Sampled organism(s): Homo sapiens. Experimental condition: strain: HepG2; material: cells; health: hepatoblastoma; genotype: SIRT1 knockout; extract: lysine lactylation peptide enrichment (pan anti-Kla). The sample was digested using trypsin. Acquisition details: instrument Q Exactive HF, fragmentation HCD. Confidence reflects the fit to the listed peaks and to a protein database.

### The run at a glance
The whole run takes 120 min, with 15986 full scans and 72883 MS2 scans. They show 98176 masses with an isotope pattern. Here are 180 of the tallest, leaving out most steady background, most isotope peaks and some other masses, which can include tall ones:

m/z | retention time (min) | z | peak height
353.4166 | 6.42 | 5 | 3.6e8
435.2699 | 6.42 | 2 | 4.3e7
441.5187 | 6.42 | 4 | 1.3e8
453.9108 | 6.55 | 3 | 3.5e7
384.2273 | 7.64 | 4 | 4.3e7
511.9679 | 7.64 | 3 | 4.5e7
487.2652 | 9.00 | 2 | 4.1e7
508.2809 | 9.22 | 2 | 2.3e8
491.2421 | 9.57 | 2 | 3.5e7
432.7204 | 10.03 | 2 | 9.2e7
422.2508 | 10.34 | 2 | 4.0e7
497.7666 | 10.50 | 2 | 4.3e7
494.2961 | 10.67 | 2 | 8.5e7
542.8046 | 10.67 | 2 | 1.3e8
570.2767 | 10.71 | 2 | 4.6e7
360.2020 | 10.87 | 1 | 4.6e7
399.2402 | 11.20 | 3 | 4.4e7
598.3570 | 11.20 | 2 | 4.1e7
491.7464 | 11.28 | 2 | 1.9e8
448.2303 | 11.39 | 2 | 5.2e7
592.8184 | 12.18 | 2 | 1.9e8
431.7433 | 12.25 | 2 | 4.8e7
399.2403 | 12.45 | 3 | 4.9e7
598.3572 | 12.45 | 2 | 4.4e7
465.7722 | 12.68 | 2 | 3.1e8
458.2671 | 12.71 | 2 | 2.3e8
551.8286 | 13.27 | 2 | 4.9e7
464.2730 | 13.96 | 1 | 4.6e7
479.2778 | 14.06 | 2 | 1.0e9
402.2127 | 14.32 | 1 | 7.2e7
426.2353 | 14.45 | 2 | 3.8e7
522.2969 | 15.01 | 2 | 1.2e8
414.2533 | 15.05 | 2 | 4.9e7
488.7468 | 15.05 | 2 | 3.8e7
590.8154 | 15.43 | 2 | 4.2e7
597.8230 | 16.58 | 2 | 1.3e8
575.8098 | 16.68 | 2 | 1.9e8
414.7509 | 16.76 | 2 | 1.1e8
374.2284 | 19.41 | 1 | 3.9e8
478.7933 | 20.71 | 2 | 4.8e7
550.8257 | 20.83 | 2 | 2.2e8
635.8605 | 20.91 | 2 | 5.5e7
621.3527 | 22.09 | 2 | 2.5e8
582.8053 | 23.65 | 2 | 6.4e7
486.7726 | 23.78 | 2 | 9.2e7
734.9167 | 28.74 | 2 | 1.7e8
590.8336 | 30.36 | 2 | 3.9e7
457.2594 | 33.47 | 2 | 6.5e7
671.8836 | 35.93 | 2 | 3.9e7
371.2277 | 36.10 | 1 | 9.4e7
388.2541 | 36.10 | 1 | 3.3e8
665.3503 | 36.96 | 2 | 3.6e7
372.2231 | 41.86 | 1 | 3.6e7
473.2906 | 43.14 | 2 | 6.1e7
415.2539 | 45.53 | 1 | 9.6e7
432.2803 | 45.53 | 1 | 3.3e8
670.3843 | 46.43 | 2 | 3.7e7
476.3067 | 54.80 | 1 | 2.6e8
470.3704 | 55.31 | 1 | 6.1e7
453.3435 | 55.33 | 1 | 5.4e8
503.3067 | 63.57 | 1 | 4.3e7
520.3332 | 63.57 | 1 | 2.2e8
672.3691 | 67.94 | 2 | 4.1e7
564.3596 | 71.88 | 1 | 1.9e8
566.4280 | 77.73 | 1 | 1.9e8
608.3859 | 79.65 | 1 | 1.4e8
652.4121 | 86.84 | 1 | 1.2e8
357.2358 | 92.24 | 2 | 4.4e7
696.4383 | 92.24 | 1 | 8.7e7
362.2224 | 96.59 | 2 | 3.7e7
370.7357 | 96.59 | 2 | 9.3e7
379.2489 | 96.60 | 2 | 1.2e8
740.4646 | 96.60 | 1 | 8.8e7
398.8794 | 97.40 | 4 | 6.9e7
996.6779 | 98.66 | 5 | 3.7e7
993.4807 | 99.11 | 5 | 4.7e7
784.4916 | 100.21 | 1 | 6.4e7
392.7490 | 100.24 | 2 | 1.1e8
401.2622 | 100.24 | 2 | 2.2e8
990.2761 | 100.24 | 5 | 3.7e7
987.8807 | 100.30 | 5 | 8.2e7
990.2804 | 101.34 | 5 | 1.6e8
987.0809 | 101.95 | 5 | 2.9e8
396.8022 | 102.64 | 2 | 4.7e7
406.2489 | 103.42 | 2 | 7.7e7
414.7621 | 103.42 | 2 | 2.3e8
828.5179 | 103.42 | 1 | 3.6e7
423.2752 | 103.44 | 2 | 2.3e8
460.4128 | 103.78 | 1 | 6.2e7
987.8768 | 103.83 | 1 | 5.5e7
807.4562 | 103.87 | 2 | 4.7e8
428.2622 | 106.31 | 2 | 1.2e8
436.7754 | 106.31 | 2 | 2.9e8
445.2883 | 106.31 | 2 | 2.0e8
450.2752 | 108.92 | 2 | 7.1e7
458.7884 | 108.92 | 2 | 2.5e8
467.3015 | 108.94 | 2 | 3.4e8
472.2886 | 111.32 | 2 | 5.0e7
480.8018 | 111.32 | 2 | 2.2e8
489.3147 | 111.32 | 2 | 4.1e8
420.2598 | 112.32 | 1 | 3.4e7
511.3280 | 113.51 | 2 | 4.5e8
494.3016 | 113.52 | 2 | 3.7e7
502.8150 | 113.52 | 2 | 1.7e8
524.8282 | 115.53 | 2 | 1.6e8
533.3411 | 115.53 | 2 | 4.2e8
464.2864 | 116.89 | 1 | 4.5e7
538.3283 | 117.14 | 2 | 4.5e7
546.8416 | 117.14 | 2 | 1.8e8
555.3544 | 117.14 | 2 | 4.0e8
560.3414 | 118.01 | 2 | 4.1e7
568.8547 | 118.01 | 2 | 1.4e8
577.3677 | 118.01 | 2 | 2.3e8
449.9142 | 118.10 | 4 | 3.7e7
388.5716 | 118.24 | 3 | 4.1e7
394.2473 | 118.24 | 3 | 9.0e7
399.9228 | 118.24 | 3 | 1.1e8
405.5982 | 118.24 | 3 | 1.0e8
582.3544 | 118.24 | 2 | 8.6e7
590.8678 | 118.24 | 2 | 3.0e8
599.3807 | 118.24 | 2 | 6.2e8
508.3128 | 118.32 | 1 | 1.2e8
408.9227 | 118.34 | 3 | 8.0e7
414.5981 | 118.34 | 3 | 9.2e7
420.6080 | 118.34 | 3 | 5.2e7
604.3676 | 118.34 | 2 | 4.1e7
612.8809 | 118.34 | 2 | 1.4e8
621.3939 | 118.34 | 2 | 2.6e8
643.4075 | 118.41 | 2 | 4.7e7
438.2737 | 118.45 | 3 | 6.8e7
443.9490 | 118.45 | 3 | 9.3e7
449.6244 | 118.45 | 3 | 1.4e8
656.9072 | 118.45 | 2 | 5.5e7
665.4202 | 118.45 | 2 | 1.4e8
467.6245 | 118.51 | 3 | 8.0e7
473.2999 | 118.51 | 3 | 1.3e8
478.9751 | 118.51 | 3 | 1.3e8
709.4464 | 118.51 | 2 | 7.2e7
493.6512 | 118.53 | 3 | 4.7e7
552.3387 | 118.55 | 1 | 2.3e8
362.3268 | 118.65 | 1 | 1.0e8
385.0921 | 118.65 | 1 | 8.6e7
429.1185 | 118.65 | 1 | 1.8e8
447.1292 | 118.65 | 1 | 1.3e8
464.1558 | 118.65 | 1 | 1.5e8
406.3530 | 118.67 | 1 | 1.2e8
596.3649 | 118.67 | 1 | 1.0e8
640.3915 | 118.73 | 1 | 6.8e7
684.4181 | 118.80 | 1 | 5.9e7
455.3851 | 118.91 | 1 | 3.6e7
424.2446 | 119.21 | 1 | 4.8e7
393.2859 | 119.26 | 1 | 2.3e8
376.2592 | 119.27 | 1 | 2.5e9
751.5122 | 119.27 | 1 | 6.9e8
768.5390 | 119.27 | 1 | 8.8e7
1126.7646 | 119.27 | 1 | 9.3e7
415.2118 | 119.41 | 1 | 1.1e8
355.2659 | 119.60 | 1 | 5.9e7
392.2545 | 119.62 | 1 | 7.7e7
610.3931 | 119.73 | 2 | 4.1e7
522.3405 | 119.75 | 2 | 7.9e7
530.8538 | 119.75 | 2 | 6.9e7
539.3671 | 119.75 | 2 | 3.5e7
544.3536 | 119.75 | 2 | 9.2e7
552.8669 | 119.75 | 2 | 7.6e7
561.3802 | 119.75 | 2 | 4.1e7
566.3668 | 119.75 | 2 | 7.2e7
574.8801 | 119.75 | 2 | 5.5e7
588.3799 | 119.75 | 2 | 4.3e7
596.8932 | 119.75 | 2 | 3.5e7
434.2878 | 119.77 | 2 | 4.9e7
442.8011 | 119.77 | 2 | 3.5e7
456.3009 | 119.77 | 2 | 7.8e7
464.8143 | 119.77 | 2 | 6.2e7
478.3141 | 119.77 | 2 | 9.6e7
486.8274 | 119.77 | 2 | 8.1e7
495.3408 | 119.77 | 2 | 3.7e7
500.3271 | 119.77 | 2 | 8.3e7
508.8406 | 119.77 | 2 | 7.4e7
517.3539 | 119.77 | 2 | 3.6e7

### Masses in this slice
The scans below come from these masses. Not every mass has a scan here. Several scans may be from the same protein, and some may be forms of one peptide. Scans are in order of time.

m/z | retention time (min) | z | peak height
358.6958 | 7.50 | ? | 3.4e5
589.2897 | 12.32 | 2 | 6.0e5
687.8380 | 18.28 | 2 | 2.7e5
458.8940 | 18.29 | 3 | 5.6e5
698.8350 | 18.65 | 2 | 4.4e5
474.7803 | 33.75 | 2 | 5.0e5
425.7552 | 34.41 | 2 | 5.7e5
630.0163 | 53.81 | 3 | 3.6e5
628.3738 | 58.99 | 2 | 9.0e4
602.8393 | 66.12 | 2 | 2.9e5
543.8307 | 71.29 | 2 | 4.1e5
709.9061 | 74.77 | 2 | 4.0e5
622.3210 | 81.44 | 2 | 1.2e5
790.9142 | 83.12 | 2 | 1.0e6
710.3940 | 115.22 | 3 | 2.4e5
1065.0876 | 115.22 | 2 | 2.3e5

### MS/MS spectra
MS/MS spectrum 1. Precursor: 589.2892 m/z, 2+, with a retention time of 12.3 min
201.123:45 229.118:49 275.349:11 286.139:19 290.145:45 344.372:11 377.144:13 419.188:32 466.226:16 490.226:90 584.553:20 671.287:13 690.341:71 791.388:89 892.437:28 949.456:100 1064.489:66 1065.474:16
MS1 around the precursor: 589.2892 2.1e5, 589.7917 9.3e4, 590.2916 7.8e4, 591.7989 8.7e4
Peptide candidates:
- LDGTTK[Lactyl]AEDR [0.90]
Source protein: SWI/SNF-related matrix-associated actin-dependent regulator of chromatin subfamily A member 4 (SMARCA4, P51532)
Labelled peaks: y8 at 949.456 | y4 at 490.226 | y6 at 791.388 | y5 at 690.341 | y9 at 1064.489 | b2 at 229.118 | y2 at 290.145 | a2 at 201.123 | y3 at 419.188 | y7 at 892.437 | b3 at 286.139 | y8-H2O 2+ at 466.226

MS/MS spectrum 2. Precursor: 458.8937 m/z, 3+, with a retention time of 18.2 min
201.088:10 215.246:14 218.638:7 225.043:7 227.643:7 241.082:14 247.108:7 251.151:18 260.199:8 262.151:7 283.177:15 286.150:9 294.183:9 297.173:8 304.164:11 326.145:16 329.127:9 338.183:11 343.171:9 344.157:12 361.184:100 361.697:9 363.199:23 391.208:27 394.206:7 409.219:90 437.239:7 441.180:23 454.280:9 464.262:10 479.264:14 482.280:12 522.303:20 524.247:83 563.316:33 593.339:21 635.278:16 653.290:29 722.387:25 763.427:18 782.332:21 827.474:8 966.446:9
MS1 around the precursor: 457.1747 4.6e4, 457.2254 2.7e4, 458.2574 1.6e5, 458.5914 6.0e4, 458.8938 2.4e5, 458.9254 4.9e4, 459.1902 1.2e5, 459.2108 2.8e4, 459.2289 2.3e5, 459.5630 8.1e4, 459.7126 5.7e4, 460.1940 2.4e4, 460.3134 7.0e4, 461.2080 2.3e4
Peptide candidates:
- AK[Lactyl]HLAEEYGER [0.90]
Source protein: WD repeat-containing protein 44 (WDR44, Q5JSH3)
Labelled peaks: y3 at 361.184 | b3 at 409.219 | y4 at 524.247 | y5 at 653.290 | b3-H2O at 391.208 | b6 at 722.387 | y6 at 782.332 | b5 at 593.339 | b4 at 522.303 | int. HL at 251.151 | y5-H2O at 635.278 | y3-NH3 at 344.157 | int. K[Lactyl]H at 338.183 | y2 at 304.164 | int. AE at 201.088 | y2-H2O at 286.150 | y3-H2O at 343.171 | y8 at 966.446 | b6 2+ at 361.697 | b5 2+ at 297.173

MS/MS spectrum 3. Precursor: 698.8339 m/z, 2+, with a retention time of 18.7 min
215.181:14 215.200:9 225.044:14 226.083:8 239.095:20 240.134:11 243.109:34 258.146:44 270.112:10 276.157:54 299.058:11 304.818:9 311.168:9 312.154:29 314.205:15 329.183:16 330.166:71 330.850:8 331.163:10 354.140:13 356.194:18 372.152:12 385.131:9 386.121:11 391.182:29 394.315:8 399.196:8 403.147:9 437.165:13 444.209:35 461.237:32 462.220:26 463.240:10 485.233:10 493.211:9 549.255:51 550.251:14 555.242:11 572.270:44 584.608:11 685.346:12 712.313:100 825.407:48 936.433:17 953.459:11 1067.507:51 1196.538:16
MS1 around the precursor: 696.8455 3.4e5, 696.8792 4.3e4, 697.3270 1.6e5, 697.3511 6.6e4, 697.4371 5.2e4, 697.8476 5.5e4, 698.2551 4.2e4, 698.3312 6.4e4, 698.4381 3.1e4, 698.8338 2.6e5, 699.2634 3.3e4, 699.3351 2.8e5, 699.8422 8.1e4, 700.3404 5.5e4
Peptide candidates:
- K[Lactyl]ENQIYSADEK [0.90]
Source protein: NKAP-like protein (NKAPL, Q5M9Q1) (or a close relative)
Labelled peaks: y6 at 712.313 | b2 at 330.166 | y2 at 276.157 | y5 at 549.255 | y9 at 1067.507 | y7 at 825.407 | y2-H2O at 258.146 | b4 at 572.270 | b3 at 444.209 | int. NQ at 243.109 | b2-H2O at 312.154 | y3 at 391.182 | y4 at 462.220 | int. NQI at 356.194 | y8-NH3 at 936.433 | y10 at 1196.538 | int. YSAD at 437.165 | int. ENQ-H2O at 354.140 | b5 at 685.346 | int. ENQ at 372.152 | b4-NH3 at 555.242 | y8 at 953.459 | int. ENQI at 485.233 | int. SADE at 403.147

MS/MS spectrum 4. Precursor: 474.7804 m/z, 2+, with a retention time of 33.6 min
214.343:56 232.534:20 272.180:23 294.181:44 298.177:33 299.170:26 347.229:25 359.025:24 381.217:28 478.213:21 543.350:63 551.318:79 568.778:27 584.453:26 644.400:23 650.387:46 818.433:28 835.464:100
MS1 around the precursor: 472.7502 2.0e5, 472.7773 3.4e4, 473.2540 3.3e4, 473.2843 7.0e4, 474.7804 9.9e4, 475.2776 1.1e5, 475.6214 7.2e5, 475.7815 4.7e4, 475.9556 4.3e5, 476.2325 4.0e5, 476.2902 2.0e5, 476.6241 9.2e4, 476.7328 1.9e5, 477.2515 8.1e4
Peptide candidates:
- IGQVGK[Lactyl]FK [0.90]
Source protein: 40S small subunit processome assembly factor 1 (FSAF1, Q8NDD1)
Labelled peaks: y7 at 835.464 | y4 at 551.318 | y5 at 650.387 | y2 at 294.181 | y7-NH3 at 818.433 | b4-NH3 at 381.217 | b3 at 299.170

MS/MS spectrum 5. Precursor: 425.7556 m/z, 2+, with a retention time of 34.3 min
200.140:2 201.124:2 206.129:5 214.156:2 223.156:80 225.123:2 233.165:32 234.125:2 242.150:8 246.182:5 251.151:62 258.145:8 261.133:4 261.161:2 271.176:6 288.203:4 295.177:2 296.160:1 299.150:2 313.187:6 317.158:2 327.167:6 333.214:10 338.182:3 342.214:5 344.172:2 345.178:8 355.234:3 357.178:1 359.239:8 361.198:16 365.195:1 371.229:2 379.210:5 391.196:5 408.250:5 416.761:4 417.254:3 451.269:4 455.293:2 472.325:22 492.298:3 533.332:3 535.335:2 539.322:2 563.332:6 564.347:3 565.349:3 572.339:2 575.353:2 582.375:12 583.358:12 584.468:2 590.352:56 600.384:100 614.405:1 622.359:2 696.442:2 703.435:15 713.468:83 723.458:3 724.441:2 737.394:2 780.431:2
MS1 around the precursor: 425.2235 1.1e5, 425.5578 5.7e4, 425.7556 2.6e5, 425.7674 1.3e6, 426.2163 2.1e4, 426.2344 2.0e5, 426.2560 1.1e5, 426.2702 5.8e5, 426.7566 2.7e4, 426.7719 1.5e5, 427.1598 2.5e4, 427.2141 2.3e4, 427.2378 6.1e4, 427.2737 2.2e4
Peptide candidates:
- FLGK[Lactyl]SVK [0.90]
Source protein: WD repeat-containing protein 44 (WDR44, Q5JSH3)
Labelled peaks: y5 at 590.352 | a2 at 233.165 | y6 at 703.435 | y3 at 333.214 | y2 at 246.182 | y4 at 533.332 | b2 at 261.161 | y5-H2O at 572.339

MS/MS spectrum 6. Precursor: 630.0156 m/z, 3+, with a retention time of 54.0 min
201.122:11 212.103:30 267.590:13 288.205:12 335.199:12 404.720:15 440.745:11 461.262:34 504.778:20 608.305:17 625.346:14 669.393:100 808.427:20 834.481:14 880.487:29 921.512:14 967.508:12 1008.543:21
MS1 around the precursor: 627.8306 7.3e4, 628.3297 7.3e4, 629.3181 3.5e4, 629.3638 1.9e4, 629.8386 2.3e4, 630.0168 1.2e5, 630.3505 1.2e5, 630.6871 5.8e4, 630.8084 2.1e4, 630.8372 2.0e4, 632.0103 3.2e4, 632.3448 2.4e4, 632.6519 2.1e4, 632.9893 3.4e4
Peptide candidates:
- GRPPAEK[Lactyl]LSPNPPNLTK [0.40]
Source protein: SWI/SNF-related matrix-associated actin-dependent regulator of chromatin subfamily A member 4 (SMARCA4, P51532), if the peptide is right
Labelled peaks: y6 at 669.393 | b8 2+ at 461.262 | int. PN at 212.103 | y8 at 880.487 | b9 at 1008.543 | b7 at 808.427 | b9 2+ at 504.778 | b6 at 608.305 | b7 2+ at 404.720 | b8 at 921.512 | y9 at 967.508 | y6 2+ at 335.199 | y8 2+ at 440.745 | int. LS at 201.122

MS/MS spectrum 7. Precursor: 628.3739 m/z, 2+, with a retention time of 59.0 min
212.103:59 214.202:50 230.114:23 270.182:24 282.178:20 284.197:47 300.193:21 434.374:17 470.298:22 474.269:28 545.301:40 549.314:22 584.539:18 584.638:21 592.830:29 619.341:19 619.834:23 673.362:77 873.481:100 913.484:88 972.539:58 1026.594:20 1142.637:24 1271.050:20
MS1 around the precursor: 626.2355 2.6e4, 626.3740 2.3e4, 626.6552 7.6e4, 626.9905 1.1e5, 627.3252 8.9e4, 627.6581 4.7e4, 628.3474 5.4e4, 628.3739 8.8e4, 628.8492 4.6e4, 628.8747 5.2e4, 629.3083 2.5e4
Peptide candidates:
- IGIVK[Lactyl]QAGLER [0.90]
Source protein: Heterogeneous nuclear ribonucleoprotein F (HNRNPF, P52597)
Labelled peaks: y7 at 873.481 | y6 at 673.362 | y8 at 972.539 | b3 at 284.197 | y5 at 545.301 | y4 at 474.269 | int. GIV at 270.182 | y10 at 1142.637 | int. GIVK[Lactyl] at 470.298 | int. VK[Lactyl] at 300.193

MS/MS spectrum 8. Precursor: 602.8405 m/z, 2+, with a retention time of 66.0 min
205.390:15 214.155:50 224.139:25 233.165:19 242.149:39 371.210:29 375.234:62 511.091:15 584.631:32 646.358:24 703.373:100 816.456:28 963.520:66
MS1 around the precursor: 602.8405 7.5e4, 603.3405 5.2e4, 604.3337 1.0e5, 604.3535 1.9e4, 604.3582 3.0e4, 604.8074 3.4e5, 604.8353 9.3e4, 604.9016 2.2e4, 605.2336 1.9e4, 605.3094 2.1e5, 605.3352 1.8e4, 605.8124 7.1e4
Peptide candidates:
- QIFLGGVDK[Lactyl]R [0.75]
Source protein: ADP/ATP translocase 2 (SLC25A5, P05141), if the peptide is right
Labelled peaks: y6 at 703.373 | y8 at 963.520 | y2 at 375.234 | a2 at 214.155 | b2 at 242.149 | b3-H2O at 371.210 | y7 at 816.456 | b2-H2O at 224.139 | y5 at 646.358

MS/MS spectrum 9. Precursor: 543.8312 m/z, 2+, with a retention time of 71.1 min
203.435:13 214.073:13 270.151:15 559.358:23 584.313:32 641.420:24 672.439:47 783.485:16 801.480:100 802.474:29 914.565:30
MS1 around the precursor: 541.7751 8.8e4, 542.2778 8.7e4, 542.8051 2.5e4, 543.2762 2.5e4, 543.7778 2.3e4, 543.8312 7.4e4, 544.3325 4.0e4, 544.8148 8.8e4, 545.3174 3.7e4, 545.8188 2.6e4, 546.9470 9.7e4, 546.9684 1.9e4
Peptide candidates:
- ATIELK[Lactyl]ALR [0.85]
Source protein: SWI/SNF-related matrix-associated actin-dependent regulator of chromatin subfamily A member 4 (SMARCA4, P51532)
Labelled peaks: y6 at 801.480 | y5 at 672.439 | y7 at 914.565 | y4 at 559.358 | y6-H2O at 783.485

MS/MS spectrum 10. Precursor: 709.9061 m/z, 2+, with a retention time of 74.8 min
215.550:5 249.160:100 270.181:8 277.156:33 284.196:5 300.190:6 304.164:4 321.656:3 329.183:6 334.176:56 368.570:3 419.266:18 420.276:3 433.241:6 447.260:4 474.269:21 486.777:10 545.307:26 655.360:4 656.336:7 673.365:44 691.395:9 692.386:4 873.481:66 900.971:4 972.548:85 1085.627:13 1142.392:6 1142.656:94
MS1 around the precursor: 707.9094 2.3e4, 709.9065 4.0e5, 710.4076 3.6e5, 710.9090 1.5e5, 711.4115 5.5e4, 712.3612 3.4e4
Compared with scan 7, this peptide measures about 163.06 Da heavier. Recurring here: that scan's y4, y5, y6, y7, y8 and y10. Shifted by that mass: that scan's b3 to 447.260 (b4 here).
Peptide candidates:
- YIGIVK[Lactyl]QAGLER [0.75]
Source protein: Heterogeneous nuclear ribonucleoprotein F (HNRNPF, P52597), if the peptide is right
Labelled peaks: a2 at 249.160 | y10 at 1142.656 | y8 at 972.548 | y7 at 873.481 | b3 at 334.176 | y6 at 673.365 | b2 at 277.156 | y5 at 545.307 | y4 at 474.269 | a4 at 419.266 | y9 at 1085.627 | y8 2+ at 486.777 | int. GIV at 270.181 | y6-NH3 at 656.336 | int. K[Lactyl]Q at 329.183 | int. IGI at 284.196 | y2 at 304.164 | b4 at 447.260 | y6-H2O at 655.360

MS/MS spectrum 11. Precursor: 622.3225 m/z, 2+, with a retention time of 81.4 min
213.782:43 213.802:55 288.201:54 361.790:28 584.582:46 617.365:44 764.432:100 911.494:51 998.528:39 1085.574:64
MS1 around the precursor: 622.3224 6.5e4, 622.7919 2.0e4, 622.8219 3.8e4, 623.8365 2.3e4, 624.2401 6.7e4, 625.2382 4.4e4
Peptide candidates:
- SASSFFK[Lactyl]ELR [0.90]
Source protein: 40S small subunit processome assembly factor 1 (FSAF1, Q8NDD1)
Labelled peaks: y5 at 764.432 | y8 at 1085.574 | y2 at 288.201 | y6 at 911.494 | y4 at 617.365 | y7 at 998.528

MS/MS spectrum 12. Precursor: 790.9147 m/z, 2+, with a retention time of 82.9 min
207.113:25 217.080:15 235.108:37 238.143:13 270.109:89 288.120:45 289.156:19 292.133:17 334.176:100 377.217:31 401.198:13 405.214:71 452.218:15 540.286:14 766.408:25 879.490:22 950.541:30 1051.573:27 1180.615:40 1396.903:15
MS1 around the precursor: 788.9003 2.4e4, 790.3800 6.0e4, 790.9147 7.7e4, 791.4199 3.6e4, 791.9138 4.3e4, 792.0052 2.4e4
Peptide candidates:
- DTALETALNAK[Lactyl]AYK [0.80]
- DTALETALNAKAYK[Lactyl] [0.10]
Same sequence; the site is what is uncertain.
Source protein: SWI/SNF-related matrix-associated actin-dependent regulator of chromatin subfamily A member 4 (SMARCA4, P51532)
Labelled peaks, assuming the first: b3-H2O at 270.109 | b3 at 288.120 | y10 at 1180.615 | int. AY at 235.108 | y8 at 950.541 | y9 at 1051.573 | int. AY-CO at 207.113 | y6 at 766.408 | y7 at 879.490 | b2 at 217.080 | b4 at 401.198

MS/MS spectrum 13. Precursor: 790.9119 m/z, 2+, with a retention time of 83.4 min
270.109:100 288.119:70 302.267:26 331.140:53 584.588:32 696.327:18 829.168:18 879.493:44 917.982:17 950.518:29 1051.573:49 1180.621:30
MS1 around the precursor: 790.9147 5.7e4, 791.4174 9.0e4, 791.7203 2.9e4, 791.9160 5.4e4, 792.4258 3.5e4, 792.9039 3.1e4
Peptide candidates:
- DTALETALNAK[Lactyl]AYK [0.35]
Source protein: SWI/SNF-related matrix-associated actin-dependent regulator of chromatin subfamily A member 4 (SMARCA4, P51532), if the peptide is right
Labelled peaks: b3-H2O at 270.109 | b3 at 288.119 | y9 at 1051.573 | y7 at 879.493 | y10 at 1180.621

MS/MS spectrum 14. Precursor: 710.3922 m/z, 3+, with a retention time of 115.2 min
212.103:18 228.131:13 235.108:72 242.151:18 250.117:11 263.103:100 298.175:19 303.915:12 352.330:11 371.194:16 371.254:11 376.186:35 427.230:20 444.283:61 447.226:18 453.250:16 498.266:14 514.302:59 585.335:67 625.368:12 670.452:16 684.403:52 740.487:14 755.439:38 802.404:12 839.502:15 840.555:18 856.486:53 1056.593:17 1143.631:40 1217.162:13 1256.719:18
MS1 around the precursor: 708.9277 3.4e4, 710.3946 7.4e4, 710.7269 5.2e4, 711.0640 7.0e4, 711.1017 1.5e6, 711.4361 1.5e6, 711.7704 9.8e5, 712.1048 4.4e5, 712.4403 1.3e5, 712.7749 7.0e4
Peptide candidates:
- DFLAGGVAAAISK[Lactyl]TAVAPIER [0.75]
Source protein: ADP/ATP translocase 2 (SLC25A5, P05141), if the peptide is right
Labelled peaks: b2 at 263.103 | a2 at 235.108 | y5 at 585.335 | y4 at 514.302 | y8 at 856.486 | y6 at 684.403 | y10 at 1143.631 | y7 at 755.439 | b3 at 376.186 | b4 at 447.226 | y11 at 1256.719 | int. LAG at 242.151 | y9 at 1056.593 | b9 at 802.404

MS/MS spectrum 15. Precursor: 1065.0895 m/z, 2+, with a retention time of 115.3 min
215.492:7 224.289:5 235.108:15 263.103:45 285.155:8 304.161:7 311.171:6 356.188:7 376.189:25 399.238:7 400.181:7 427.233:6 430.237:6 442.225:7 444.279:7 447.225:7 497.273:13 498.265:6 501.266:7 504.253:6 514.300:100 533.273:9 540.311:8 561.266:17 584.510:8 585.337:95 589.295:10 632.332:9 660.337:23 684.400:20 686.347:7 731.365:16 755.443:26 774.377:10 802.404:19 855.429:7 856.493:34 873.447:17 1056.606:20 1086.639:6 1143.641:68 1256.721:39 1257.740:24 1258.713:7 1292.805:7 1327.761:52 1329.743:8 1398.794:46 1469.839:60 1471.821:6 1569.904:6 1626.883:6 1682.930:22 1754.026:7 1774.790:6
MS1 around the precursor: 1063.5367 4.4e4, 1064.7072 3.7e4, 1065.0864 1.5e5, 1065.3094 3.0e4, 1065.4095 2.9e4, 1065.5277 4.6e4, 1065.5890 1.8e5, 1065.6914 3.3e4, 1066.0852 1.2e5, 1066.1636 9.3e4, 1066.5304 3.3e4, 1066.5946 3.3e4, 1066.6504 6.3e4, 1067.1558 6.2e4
Peptide candidates:
- DFLAGGVAAAISK[Lactyl]TAVAPIER [0.75]
Source protein: ADP/ATP translocase 2 (SLC25A5, P05141), if the peptide is right
Labelled peaks: y4 at 514.300 | y5 at 585.337 | y10 at 1143.641 | y14 at 1469.839 | y12 at 1327.761 | y13 at 1398.794 | b2 at 263.103 | y11 at 1256.721 | y8 at 856.493 | y7 at 755.443 | b3 at 376.189 | b7 at 660.337 | y17 at 1682.930 | y6 at 684.400 | y9 at 1056.606 | b9 at 802.404 | b10 at 873.447 | b6 at 561.266 | b8 at 731.365 | a2 at 235.108 | y4-NH3 at 497.273 | a6 at 533.273 | int. AGGV at 285.155 | y2 at 304.161 | y3-H2O at 399.238 | b4 at 447.225 | b10-H2O at 855.429 | b5 at 504.253

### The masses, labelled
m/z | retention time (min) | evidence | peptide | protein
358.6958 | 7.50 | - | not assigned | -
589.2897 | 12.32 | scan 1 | LDGTTK[Lactyl]AEDR | SMARCA4
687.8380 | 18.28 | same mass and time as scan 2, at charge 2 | AK[Lactyl]HLAEEYGER | WDR44
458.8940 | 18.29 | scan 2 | AK[Lactyl]HLAEEYGER | WDR44
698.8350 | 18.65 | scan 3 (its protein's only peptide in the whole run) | K[Lactyl]ENQIYSADEK | NKAPL (or a close relative) (rests on one peptide)
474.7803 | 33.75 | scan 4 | IGQVGK[Lactyl]FK | FSAF1
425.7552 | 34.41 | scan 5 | FLGK[Lactyl]SVK | WDR44
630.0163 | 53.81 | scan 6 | GRPPAEK[Lactyl]LSPNPPNLTK (only a guess) | SMARCA4, if the peptide is right
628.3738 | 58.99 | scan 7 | IGIVK[Lactyl]QAGLER | HNRNPF
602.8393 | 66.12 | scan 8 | QIFLGGVDK[Lactyl]R (uncertain) | SLC25A5, if the peptide is right
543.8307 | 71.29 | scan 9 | ATIELK[Lactyl]ALR | SMARCA4
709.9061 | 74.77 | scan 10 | YIGIVK[Lactyl]QAGLER (uncertain) | HNRNPF, if the peptide is right
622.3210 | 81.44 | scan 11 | SASSFFK[Lactyl]ELR | FSAF1
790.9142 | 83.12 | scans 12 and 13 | DTALETALNAK[Lactyl]AYK (site uncertain) | SMARCA4
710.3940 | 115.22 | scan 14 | DFLAGGVAAAISK[Lactyl]TAVAPIER (uncertain) | SLC25A5, if the peptide is right
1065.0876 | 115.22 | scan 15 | DFLAGGVAAAISK[Lactyl]TAVAPIER (uncertain) | SLC25A5, if the peptide is right

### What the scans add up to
- Scans 1, 9 and 12: 3 peptides of SWI/SNF-related matrix-associated actin-dependent regulator of chromatin subfamily A member 4 (SMARCA4, P51532). These scans cover residues 400-408, 427-440 and 1126-1135 of its 1647 residues. Scans 6 and 13 may belong here too.
- Scans 2 and 5: 2 peptides of WD repeat-containing protein 44 (WDR44, Q5JSH3). These scans cover residues 431-437 and 439-449 of its 913 residues.
- Scans 4 and 11: 2 peptides of 40S small subunit processome assembly factor 1 (FSAF1, Q8NDD1). These scans cover residues 86-95 and 265-272 of its 293 residues.